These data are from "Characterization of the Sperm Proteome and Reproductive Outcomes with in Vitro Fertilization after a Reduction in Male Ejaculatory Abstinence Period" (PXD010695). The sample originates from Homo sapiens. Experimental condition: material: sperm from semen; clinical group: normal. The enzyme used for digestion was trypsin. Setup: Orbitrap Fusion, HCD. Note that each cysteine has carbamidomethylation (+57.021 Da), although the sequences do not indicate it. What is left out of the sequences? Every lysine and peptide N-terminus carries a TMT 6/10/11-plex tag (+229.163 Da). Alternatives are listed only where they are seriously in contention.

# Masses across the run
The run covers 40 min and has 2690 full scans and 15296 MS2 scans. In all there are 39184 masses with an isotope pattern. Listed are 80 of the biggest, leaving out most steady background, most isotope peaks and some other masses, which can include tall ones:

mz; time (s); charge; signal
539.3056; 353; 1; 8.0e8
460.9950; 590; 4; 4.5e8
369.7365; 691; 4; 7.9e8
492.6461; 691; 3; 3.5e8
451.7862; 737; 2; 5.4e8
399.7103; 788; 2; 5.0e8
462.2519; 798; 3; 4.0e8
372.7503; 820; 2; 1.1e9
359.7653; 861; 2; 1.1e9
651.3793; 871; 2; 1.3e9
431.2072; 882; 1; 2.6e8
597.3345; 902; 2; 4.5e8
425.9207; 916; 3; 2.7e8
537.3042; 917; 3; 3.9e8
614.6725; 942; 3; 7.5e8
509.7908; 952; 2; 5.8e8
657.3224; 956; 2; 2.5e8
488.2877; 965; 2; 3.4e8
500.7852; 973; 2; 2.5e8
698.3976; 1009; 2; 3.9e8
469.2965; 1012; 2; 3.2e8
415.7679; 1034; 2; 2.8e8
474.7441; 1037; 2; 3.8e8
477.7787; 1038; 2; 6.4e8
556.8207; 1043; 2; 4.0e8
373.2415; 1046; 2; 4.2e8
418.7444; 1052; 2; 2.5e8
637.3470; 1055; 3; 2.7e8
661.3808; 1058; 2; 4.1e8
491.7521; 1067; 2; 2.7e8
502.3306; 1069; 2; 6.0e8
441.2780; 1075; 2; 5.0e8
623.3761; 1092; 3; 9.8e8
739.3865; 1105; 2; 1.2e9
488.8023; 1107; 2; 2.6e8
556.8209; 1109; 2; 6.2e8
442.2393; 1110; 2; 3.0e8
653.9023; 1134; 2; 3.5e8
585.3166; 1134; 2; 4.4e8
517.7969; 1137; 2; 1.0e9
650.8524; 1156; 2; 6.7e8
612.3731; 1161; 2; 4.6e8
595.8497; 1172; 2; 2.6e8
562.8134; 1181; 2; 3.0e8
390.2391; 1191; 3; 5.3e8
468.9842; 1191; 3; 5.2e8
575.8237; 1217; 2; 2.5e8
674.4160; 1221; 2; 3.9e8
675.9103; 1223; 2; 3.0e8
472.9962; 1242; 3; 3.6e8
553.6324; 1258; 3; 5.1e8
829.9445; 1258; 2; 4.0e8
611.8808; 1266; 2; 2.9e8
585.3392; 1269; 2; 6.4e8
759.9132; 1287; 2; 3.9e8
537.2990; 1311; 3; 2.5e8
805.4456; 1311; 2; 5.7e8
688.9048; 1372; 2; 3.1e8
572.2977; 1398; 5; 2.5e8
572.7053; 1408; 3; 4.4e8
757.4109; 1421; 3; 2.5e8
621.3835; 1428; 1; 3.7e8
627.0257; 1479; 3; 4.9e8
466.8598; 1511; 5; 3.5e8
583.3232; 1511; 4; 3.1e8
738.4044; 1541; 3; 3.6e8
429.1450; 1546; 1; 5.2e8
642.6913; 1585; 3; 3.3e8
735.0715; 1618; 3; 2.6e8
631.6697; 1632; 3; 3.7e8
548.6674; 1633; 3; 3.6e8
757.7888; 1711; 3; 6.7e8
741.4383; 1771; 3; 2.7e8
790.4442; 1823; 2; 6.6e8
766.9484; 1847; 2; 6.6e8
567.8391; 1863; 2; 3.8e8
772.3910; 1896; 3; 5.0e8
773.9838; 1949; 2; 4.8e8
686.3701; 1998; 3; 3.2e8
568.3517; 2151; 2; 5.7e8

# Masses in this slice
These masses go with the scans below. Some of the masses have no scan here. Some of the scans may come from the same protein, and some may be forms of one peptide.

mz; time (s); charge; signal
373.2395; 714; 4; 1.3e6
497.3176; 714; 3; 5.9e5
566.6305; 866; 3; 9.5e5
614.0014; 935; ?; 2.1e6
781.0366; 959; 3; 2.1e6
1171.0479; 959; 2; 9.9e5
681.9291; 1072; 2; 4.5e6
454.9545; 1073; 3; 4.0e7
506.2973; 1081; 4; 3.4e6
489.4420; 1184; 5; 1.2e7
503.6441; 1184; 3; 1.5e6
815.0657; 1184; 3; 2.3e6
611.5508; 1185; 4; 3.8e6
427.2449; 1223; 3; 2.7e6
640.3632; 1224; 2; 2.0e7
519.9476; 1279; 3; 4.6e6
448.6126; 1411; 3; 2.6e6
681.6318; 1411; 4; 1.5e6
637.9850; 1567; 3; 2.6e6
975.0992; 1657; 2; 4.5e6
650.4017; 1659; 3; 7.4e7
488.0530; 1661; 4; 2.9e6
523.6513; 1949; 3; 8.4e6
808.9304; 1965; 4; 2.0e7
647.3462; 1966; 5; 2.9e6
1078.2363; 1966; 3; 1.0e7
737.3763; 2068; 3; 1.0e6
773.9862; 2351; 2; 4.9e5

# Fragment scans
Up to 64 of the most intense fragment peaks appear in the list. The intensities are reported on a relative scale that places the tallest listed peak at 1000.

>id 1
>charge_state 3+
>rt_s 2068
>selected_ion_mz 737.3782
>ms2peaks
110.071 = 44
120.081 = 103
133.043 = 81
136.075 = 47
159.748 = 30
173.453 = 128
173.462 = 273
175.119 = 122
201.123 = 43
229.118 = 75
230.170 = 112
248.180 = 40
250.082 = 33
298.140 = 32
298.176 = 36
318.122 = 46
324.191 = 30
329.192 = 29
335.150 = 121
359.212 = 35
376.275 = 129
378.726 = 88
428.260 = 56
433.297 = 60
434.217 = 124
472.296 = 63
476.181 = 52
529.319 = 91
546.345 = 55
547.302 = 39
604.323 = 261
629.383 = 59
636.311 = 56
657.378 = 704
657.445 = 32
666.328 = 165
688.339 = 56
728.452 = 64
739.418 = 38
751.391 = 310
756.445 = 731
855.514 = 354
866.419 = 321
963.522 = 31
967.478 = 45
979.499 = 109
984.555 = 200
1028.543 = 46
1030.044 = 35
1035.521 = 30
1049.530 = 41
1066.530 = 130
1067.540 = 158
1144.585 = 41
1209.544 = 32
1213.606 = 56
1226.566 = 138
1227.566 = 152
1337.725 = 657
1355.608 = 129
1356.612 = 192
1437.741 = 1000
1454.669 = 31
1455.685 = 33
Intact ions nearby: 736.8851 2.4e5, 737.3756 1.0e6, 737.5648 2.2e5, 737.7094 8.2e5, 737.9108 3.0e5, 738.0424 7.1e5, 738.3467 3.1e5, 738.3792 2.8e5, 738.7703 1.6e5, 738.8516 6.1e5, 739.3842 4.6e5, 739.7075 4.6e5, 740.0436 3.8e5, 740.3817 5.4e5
Match: ELGQVVECSLDFGLVCR
ID confidence: near certain, 99%
Matched peaks:
120.081: F immonium
133.043: C(cam) immonium
175.119: y1
201.123: int(SL)
229.118: int(VE)
230.170: tag ion
318.122: y2-NH3
335.150: y2
359.212: b1
434.217: y3
472.296: b2
476.181: int(VECS)
529.319: b3
547.302: y4
604.323: y5
629.383: a4
657.378: b4
728.452: a5
739.418: b5-NH3
751.391: y6
756.445: b5
855.514: b6
866.419: y7
979.499: y8
984.555: b7
1066.530: y9
1067.540: y9 M+1
1144.585: b8
1209.544: y10-NH3
1213.606: b9-H2O
1226.566: y10
1227.566: y10 M+1
1355.608: y11
1356.612: y11 M+1
1454.669: y12
1455.685: y12 M+1

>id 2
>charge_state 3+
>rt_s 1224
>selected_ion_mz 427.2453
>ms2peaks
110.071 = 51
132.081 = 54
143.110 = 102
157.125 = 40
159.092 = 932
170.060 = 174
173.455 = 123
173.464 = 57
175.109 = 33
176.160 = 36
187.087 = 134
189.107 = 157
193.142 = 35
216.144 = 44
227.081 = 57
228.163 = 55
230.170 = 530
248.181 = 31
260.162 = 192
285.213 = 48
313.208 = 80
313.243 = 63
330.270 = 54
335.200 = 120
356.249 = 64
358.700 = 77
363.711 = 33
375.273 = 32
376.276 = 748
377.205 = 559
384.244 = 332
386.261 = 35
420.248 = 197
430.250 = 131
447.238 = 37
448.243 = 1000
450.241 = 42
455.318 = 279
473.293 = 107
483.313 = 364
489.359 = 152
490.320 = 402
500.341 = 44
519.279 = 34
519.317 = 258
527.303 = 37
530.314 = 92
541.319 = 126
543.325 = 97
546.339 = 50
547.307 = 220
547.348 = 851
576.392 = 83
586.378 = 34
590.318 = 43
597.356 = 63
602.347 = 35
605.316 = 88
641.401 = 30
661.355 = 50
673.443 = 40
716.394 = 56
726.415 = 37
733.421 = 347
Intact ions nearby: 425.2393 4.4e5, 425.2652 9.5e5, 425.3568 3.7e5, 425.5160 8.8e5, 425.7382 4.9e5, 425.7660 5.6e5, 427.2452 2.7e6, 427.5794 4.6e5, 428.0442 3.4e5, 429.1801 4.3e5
Match: M(ox)AVWGNK
ID confidence: near certain, 99%
Matched peaks:
159.092: W immonium
230.170: tag ion
358.700: y4-NH3++
376.276: y1
377.205: b1
384.244: b2-CH4SO
420.248: a2
448.243: b2
473.293: y2-NH3
483.313: b3-CH4SO
490.320: y2
519.317: a3
530.314: y3-NH3
547.307: b3
547.348: y3
716.394: y4-NH3
726.415: b5-CH4SO
733.421: y4

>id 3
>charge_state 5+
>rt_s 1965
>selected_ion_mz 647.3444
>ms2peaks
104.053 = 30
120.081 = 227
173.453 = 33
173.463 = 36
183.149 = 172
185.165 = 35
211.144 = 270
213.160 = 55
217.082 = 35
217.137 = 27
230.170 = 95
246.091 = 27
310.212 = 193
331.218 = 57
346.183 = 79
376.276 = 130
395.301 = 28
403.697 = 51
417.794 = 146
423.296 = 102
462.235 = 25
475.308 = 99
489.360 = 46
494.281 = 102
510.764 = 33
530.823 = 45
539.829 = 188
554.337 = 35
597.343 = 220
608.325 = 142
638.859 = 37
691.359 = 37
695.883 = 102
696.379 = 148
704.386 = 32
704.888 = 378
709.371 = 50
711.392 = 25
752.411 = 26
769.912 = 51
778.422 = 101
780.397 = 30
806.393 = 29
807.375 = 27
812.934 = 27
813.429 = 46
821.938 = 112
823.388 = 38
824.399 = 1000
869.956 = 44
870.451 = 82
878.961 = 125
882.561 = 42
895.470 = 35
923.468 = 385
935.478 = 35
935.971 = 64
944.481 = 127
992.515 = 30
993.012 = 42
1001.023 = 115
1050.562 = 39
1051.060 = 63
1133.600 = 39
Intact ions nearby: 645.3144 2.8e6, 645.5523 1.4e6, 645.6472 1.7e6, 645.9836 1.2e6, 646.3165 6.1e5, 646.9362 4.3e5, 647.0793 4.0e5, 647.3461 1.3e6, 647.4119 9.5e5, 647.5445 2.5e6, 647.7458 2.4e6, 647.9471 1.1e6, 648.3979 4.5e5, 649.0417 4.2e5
Match: TYNTDVPLVLMNSFNTDEDTKK
ID confidence: near certain, 99%
Matched peaks:
104.053: M immonium
120.081: F immonium
183.149: int(PL-CO)
185.165: int(LV-CO)
211.144: int(PL)
213.160: int(LV)
217.082: int(TD)
230.170: tag ion
246.091: int(MN)
310.212: int(VPL)
331.218: b1
376.276: y1
417.794: y3++
423.296: int(PLVL)
475.308: y4++
494.281: b2
530.823: y5-H2O++
539.829: y5++
554.337: int(PLVLM)
597.343: y6++
608.325: b3
638.859: y7-H2O++
691.359: b4-H2O
695.883: y8-H2O++
696.379: y8-NH3++
704.888: y8++
709.371: b4
769.912: y9-NH3++
778.422: y9++
806.393: b5-H2O
807.375: b5-NH3
812.934: y10-H2O++
813.429: y10-NH3++
821.938: y10++
824.399: b5
869.956: y11-H2O++
870.451: y11-NH3++
878.961: y11++
895.470: a6
923.468: b6
935.478: y12-H2O++
935.971: y12-NH3++
944.481: y12++
992.515: y13-NH3++
993.012: y13-NH3++ M+1
1001.023: y13++
1050.562: y14++
1051.060: y14++ M+1
1133.600: b8

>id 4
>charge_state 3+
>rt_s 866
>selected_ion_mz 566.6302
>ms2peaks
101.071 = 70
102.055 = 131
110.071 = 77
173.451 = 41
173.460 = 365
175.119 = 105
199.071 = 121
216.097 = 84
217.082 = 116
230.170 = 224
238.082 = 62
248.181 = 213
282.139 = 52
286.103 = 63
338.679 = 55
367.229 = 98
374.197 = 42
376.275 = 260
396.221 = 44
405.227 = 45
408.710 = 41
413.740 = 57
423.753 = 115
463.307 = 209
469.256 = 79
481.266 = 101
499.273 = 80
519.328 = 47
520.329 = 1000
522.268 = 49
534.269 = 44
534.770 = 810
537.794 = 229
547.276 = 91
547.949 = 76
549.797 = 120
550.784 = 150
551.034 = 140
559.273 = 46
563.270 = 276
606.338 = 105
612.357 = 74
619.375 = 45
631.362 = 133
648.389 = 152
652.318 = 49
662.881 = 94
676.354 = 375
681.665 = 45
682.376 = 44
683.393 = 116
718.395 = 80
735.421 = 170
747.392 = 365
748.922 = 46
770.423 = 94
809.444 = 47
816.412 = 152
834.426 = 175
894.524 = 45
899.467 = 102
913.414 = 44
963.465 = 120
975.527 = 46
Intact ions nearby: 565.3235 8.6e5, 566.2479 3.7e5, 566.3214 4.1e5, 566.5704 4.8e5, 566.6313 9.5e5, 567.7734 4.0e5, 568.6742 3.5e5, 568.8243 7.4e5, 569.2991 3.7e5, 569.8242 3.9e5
Match: M(ox)GELASESQGSK
ID confidence: near certain, 99%
Matched peaks:
101.071: Q immonium
102.055: E immonium
230.170: tag ion
376.275: y1
463.307: y2
499.273: b3-CH4SO
520.329: y3
563.270: b3
612.357: b4-CH4SO
631.362: y4-NH3
648.389: y4
676.354: b4
683.393: b5-CH4SO
718.395: y5-NH3
735.421: y5
747.392: b5
770.423: b6-CH4SO
816.412: b6-H2O
834.426: b6
899.467: b7-CH4SO
963.465: b7

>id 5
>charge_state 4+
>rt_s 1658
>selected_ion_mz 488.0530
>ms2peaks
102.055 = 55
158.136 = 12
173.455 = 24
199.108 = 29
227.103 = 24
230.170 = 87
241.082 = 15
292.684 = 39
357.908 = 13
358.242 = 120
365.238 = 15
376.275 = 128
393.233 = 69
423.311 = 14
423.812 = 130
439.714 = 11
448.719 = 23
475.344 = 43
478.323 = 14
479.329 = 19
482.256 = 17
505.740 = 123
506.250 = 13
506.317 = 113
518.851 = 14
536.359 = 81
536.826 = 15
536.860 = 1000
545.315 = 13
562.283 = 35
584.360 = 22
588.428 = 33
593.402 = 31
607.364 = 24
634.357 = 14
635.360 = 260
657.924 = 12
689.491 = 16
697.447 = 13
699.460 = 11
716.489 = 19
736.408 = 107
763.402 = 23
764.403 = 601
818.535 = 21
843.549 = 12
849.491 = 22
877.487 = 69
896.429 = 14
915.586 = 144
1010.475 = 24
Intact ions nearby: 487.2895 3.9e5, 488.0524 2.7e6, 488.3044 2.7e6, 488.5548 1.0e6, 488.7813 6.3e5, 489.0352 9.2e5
Match: YLEELPEKLK
ID confidence: near certain, 99%
Matched peaks:
102.055: E immonium
199.108: int(PE-CO)
227.103: int(PE)
230.170: tag ion
358.242: y5+++
365.238: a1
376.275: y1
393.233: b1
423.812: y3++
478.323: a2
479.329: y4-H2O++
506.317: b2
536.860: y5++
584.360: int(PEK)
593.402: y6++
607.364: a3
635.360: b3
657.924: y7++
697.447: int(LPEK)
736.408: a4
764.403: b4
849.491: a5
877.487: b5

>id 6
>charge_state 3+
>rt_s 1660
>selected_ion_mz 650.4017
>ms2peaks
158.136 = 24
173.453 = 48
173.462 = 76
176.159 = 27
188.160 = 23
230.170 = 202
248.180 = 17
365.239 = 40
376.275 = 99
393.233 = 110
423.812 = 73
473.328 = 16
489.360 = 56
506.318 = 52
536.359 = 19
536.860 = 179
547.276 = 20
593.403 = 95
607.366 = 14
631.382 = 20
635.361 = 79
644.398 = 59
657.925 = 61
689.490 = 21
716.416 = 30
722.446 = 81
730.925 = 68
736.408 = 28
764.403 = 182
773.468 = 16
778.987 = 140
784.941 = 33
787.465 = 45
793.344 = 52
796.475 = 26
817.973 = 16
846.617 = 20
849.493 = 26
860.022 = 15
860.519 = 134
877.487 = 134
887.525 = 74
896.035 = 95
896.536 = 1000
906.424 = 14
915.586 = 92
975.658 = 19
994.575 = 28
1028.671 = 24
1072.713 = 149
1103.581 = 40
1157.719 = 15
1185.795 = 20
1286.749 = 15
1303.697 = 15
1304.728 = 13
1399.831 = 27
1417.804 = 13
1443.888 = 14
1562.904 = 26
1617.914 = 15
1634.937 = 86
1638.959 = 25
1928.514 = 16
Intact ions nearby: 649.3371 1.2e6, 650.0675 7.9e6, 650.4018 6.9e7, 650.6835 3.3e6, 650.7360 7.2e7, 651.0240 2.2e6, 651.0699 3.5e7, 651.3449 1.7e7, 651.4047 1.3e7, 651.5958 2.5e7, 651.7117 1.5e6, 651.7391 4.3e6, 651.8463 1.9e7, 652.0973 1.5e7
Same neutral mass as scan 5, in a different charge state and at about the same time. Shared peaks include that scan's b3, b4, b5, y1, y3++, y5++, y6++ and y7++.
Match: YLEELPEKLK
ID confidence: near certain, 99%
Matched peaks:
230.170: tag ion
365.239: a1
376.275: y1
393.233: b1
423.812: y3++
489.360: y2
506.318: b2
536.860: y5++
593.403: y6++
607.366: a3
635.361: b3
644.398: p-H2O+++
657.925: y7++
722.446: y8++
730.925: b8++
736.408: a4
764.403: b4
778.987: y9++
787.465: b9++
846.617: y3
849.493: a5
877.487: b5
975.658: y4
1072.713: y5
1103.581: b7
1185.795: y6
1443.888: y8

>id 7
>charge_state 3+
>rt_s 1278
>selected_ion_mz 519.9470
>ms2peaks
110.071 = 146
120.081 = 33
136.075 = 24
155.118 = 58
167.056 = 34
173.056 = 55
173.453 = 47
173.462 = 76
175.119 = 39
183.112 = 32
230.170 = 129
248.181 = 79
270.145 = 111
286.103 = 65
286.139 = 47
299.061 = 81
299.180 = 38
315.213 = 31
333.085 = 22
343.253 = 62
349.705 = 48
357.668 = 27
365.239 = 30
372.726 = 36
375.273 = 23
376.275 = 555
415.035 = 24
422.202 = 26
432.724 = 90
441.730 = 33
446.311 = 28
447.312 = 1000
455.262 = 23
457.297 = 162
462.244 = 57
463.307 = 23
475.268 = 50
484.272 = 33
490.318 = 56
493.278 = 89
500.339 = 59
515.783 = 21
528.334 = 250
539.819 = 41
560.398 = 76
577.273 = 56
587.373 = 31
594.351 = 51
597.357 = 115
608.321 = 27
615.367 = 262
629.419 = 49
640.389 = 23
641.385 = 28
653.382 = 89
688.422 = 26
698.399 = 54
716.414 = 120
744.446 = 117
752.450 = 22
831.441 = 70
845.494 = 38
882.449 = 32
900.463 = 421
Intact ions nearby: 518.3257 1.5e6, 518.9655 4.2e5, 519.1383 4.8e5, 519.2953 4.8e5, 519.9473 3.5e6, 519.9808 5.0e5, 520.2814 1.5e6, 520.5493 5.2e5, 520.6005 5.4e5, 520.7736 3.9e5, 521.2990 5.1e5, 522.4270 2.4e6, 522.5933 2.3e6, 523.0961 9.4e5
Match: unknown

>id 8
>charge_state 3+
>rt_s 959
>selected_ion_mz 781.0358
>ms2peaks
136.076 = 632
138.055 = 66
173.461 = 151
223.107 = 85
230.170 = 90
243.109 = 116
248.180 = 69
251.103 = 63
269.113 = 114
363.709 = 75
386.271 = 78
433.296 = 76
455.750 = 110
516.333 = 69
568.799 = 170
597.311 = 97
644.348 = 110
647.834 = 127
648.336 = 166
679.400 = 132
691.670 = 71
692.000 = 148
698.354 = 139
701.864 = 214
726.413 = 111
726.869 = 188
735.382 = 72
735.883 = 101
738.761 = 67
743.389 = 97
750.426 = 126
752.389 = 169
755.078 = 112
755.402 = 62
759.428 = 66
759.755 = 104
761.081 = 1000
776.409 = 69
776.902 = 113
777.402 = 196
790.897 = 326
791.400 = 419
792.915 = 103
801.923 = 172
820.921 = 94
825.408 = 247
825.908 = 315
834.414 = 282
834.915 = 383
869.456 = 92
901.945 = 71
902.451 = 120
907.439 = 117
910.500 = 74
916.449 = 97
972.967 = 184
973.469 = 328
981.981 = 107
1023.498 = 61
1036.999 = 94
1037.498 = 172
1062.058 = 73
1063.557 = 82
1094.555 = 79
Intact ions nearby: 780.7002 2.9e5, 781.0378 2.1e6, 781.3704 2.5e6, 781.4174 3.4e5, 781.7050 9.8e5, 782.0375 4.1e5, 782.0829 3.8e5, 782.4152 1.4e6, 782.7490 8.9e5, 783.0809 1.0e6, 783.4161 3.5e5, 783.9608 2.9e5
Match: RPGGEPSPEGTTGQSYNQYS
ID confidence: near certain, 99%
Matched peaks:
136.076: Y immonium
230.170: tag ion
251.103: y2-H2O
269.113: y2
363.709: b5++
386.271: b1
455.750: b7++
568.799: b9++
597.311: b10++
647.834: b11++
648.336: b11++ M+1
698.354: b12++
726.413: b5
726.869: b13++
790.897: b14++
791.400: b14++ M+1
825.408: b15-H2O++
825.908: b15-NH3++
834.414: b15++
834.915: b15++ M+1
907.439: b16-NH3++
910.500: b7
972.967: b17++
973.469: b17++ M+1
1036.999: b18++
1037.498: b18++ M+1

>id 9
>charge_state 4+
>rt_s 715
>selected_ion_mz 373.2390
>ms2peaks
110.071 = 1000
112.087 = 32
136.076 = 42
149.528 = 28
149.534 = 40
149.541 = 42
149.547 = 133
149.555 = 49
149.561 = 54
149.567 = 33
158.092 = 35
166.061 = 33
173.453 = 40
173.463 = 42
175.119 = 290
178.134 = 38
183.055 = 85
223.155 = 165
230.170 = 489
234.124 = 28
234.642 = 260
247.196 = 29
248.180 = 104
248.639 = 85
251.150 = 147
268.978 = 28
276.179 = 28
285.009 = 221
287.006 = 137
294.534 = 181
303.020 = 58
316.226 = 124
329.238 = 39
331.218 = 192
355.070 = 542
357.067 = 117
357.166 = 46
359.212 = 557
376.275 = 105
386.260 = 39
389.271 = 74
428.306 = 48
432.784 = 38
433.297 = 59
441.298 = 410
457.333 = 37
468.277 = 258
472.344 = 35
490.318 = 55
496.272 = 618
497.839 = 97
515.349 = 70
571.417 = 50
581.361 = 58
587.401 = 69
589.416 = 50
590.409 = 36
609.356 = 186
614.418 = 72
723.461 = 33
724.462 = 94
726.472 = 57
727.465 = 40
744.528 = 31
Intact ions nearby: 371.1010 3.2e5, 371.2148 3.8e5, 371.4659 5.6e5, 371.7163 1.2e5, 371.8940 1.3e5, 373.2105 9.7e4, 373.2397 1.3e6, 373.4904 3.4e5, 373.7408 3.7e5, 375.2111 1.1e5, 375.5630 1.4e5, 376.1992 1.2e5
Match: EHLHIVKR
ID confidence: near certain, 99%
Matched peaks:
110.071: H immonium
112.087: R-NH3 immonium
158.092: y1-NH3
175.119: y1
223.155: int(HL-CO)
230.170: tag ion
248.639: b2++
251.150: int(HL)
294.534: y5+++
316.226: y3++
331.218: a1
359.212: b1
432.784: y5-NH3++
441.298: y5++
457.333: int(VK)
468.277: a2
496.272: b2
497.839: y6++
515.349: y2-NH3
581.361: a3
609.356: b3
614.418: y3-NH3
744.528: y4

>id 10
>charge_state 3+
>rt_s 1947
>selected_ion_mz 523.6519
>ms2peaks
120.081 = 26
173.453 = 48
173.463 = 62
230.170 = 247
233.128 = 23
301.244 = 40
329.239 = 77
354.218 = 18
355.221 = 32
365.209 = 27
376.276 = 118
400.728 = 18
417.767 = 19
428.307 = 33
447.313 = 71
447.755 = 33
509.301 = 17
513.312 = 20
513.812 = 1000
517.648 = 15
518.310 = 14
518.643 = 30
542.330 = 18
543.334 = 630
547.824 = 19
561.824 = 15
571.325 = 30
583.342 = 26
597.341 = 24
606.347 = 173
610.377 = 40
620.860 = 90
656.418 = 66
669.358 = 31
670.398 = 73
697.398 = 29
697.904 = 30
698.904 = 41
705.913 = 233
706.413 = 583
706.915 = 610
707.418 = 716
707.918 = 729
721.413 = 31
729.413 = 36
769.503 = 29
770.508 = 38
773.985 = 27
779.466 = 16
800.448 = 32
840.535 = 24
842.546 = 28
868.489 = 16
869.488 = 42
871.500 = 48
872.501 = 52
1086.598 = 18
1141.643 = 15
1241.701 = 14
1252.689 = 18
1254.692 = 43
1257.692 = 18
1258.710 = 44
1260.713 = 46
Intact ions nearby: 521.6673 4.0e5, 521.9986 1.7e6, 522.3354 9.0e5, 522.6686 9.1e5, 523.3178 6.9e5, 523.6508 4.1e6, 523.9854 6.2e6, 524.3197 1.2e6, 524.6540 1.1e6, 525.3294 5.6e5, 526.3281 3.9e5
Match: no reliable match

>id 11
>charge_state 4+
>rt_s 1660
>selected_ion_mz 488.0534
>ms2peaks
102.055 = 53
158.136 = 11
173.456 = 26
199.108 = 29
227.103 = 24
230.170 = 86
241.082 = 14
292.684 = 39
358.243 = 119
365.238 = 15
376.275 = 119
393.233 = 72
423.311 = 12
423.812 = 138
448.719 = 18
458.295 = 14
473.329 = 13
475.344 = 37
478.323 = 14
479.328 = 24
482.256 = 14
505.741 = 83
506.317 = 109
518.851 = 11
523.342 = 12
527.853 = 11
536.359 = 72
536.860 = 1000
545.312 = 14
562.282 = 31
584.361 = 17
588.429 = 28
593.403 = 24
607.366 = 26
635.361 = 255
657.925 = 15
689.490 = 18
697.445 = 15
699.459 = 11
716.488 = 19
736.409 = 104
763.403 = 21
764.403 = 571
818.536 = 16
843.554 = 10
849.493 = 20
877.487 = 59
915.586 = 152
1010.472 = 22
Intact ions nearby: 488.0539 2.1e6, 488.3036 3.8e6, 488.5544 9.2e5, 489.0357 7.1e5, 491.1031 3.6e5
Same neutral mass as scan 6, at another charge and at about the same time. Shared peaks include that scan's b3, b4, b5, y1, y3++, y5++, y6++ and y7++.
Match: YLEELPEKLK
ID confidence: near certain, 99%
Matched peaks:
102.055: E immonium
199.108: int(PE-CO)
227.103: int(PE)
230.170: tag ion
358.243: y5+++
365.238: a1
376.275: y1
393.233: b1
423.812: y3++
478.323: a2
479.328: y4-H2O++
506.317: b2
527.853: y5-H2O++
536.860: y5++
584.361: int(PEK)
593.403: y6++
607.366: a3
635.361: b3
657.925: y7++
697.445: int(LPEK)
736.409: a4
764.403: b4
849.493: a5
877.487: b5

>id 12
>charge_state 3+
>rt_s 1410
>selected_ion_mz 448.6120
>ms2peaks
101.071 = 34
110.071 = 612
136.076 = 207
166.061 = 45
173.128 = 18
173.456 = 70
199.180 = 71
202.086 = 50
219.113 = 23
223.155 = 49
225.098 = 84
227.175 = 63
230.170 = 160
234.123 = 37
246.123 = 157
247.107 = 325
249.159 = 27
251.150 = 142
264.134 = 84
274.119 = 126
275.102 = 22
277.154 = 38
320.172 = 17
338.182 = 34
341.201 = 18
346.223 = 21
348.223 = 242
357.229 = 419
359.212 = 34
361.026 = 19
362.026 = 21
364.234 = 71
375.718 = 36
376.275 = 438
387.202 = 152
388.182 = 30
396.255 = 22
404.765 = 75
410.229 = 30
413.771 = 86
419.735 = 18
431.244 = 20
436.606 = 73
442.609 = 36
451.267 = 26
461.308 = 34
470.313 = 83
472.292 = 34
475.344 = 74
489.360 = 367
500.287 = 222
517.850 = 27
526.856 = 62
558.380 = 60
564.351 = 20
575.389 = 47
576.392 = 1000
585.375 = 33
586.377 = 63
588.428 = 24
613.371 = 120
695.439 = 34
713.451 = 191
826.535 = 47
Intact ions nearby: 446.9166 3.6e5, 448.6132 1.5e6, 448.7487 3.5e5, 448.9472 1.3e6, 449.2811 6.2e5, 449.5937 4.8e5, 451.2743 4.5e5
Match: unknown

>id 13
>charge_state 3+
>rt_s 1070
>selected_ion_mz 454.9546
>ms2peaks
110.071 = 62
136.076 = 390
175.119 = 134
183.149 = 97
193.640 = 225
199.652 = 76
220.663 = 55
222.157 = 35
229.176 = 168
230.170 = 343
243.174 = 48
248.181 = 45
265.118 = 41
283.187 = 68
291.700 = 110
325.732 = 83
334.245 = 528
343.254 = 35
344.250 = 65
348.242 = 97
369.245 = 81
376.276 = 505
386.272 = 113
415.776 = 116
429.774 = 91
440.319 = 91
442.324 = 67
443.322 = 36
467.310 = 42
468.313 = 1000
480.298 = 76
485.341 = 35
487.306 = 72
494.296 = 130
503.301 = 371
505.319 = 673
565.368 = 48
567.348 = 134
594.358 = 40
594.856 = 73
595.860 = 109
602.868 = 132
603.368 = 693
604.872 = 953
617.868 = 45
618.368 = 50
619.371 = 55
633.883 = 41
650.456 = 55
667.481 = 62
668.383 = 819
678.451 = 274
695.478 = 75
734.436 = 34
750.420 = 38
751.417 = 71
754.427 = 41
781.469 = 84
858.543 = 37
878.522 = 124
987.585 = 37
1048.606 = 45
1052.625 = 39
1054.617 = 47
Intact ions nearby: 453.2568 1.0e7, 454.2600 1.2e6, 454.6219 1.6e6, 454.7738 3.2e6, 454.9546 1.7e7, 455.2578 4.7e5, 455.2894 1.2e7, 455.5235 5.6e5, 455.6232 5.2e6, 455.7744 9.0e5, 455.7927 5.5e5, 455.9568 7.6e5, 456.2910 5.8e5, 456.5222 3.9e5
Match: RVPIYEK
ID confidence: near certain, 99%
Matched peaks:
136.076: Y immonium
193.640: b1++
230.170: tag ion
243.174: b2++
283.187: b3-NH3++
291.700: b3++
348.242: b4++
376.276: y1
386.272: b1
429.774: b5++
468.313: b2-NH3
480.298: y6-H2O++
485.341: b2
487.306: y2-H2O
494.296: b6++
505.319: y2
565.368: b3-NH3
667.481: a4
668.383: y3
678.451: b4-NH3
695.478: b4
781.469: y4
858.543: b5
878.522: y5
987.585: b6

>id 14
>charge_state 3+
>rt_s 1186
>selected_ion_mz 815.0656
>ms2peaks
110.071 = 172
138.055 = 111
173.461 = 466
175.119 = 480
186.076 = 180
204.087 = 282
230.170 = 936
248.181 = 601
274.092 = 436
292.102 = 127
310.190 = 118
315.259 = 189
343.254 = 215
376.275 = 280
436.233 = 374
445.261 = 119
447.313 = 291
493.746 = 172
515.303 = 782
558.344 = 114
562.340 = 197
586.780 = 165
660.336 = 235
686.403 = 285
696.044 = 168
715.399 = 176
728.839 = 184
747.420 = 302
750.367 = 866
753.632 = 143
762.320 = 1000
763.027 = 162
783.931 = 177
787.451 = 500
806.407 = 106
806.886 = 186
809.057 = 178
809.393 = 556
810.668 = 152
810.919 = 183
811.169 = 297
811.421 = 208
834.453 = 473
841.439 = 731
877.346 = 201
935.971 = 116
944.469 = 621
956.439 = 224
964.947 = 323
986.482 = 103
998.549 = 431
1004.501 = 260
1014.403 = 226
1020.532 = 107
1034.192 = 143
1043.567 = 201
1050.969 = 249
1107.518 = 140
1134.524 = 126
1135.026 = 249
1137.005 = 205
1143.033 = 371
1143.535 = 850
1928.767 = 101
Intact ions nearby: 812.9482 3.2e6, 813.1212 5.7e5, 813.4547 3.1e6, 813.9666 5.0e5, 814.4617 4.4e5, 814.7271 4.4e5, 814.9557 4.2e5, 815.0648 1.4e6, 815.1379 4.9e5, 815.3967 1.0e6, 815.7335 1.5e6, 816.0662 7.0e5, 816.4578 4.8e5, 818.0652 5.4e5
Match: IGDQWDKQHDMGHMMR
ID confidence: very likely, 90%
Matched peaks:
110.071: H immonium
175.119: y1
230.170: tag ion
315.259: a1
343.254: b1
515.303: b3
715.399: b8++
750.367: y10++
762.320: y6
783.931: b9++
809.057: p-H2O+++
809.393: p-NH3+++
841.439: b10++
877.346: y7
944.469: b6
956.439: y13-NH3++
964.947: y13++
1014.403: y8
1050.969: y15++

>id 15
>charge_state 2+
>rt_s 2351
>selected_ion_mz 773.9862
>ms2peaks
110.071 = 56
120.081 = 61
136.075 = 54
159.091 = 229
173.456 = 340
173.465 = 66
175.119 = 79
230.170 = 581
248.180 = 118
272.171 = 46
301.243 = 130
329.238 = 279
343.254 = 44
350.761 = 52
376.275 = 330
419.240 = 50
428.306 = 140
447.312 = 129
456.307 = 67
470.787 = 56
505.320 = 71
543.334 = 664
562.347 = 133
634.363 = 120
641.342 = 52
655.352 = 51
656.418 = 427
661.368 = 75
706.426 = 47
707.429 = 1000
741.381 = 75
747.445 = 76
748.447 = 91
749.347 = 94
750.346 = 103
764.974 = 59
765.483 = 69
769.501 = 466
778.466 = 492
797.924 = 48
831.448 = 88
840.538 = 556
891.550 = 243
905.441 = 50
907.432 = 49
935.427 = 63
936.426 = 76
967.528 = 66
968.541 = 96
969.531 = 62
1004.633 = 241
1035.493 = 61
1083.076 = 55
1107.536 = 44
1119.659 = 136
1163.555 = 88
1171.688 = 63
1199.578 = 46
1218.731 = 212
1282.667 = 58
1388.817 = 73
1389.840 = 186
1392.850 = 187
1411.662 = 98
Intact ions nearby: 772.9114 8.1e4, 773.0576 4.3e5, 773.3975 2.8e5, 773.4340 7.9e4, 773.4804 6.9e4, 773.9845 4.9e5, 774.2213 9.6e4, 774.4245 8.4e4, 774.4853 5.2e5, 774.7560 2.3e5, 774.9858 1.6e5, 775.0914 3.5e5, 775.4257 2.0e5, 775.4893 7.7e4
Match: VVDLLAPYAK
ID confidence: near certain, 99%
Matched peaks:
136.075: Y immonium
230.170: tag ion
301.243: a1
329.238: b1
376.275: y1
428.306: b2
447.312: y2
543.334: b3
656.418: b4
707.429: y4
764.974: p-H2O++
769.501: b5
778.466: y5
840.538: b6
891.550: y6
1004.633: y7
1119.659: y8
1171.688: b9
1218.731: y9
Probably mixed in: GSQSCWVAGWGYIEEK (3+), giving y2 505.320, y3 634.363, y4 747.445, b5 749.347, b6 935.427, y6 967.528

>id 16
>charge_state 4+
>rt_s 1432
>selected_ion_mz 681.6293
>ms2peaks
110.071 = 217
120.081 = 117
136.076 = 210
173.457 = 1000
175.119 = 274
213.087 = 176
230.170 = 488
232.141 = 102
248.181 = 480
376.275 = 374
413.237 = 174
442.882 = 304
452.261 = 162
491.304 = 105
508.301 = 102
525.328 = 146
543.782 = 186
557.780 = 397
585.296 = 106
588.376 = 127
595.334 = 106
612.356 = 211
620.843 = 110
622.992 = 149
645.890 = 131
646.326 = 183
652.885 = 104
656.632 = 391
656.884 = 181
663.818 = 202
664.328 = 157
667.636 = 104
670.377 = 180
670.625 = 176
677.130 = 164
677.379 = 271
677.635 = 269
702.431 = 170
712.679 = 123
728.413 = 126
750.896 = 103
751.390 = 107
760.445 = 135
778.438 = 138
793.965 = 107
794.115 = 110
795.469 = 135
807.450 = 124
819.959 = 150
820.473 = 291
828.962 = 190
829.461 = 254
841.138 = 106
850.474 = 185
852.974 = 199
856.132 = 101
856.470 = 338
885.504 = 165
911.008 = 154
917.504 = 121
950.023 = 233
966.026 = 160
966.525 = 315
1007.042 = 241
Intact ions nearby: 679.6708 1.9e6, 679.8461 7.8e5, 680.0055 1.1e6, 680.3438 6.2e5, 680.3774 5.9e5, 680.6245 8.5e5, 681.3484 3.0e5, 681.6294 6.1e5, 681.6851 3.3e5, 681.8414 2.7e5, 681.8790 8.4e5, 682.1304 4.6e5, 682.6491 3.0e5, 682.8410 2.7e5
Match: DTLTSRPAQGVVTTLENVSPPRR
ID confidence: very likely, 90%
Matched peaks:
175.119: y1
230.170: tag ion
413.237: y7++
452.261: b6++
508.301: y4-NH3
525.328: y4
595.334: y5-NH3
612.356: y5
677.130: p-H2O++++
677.379: p-NH3++++
677.635: p-NH3++++ M+1
778.438: b13++
807.450: y7-H2O
819.959: b14-H2O++
828.962: b14++
829.461: b14++ M+1
850.474: b22+++
885.504: b15++
911.008: y17++
950.023: b16++
1007.042: b17++

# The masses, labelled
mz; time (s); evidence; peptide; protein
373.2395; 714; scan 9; EHLHIVKR; LMAN1
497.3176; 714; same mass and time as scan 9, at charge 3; EHLHIVKR; LMAN1
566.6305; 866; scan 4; M(ox)GELASESQGSK; BAIAP2
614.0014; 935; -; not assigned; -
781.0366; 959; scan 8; RPGGEPSPEGTTGQSYNQYS; FN1
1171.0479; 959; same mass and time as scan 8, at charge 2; RPGGEPSPEGTTGQSYNQYS; FN1
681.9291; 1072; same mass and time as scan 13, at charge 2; RVPIYEK; CARTPT
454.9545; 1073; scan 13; RVPIYEK; CARTPT
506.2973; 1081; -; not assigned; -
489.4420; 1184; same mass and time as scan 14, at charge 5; IGDQWDKQHDMGHMMR; FN1
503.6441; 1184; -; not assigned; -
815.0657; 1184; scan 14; IGDQWDKQHDMGHMMR; FN1
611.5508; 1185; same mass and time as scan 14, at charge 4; IGDQWDKQHDMGHMMR; FN1
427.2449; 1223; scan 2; M(ox)AVWGNK; GSTM1 (or a close relative)
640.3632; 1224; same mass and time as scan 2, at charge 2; M(ox)AVWGNK; GSTM1 (or a close relative)
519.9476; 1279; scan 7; not assigned; -
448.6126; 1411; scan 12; not assigned; -
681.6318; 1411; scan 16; DTLTSRPAQGVVTTLENVSPPRR; FN1
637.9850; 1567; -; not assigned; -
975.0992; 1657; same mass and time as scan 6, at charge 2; YLEELPEKLK; GSTM1 (or a close relative)
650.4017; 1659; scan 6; YLEELPEKLK; GSTM1 (or a close relative)
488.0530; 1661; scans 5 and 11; YLEELPEKLK; GSTM1 (or a close relative)
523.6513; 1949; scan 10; not assigned; -
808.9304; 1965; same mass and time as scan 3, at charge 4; TYNTDVPLVLMNSFNTDEDTKK; UGP2
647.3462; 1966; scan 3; TYNTDVPLVLMNSFNTDEDTKK; UGP2
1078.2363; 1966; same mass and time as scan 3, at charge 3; TYNTDVPLVLMNSFNTDEDTKK; UGP2
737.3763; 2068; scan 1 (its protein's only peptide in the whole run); ELGQVVECSLDFGLVCR; MUC5B (rests on one peptide)
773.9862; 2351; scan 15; VVDLLAPYAK; ATP5F1B

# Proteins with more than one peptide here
- Scans 2, 5, 6 and 11: 2 peptides of Glutathione S-transferase Mu 1 (GSTM1, P09488). These scans cover residues 127-136 and 212-218 of its 218 residues. Each could also come from a close relative.
- Scans 8, 14 and 16: 3 peptides of Fibronectin (FN1, P02751). These scans cover residues 480-495, 1888-1910 and 2426-2445 of its 2477 residues.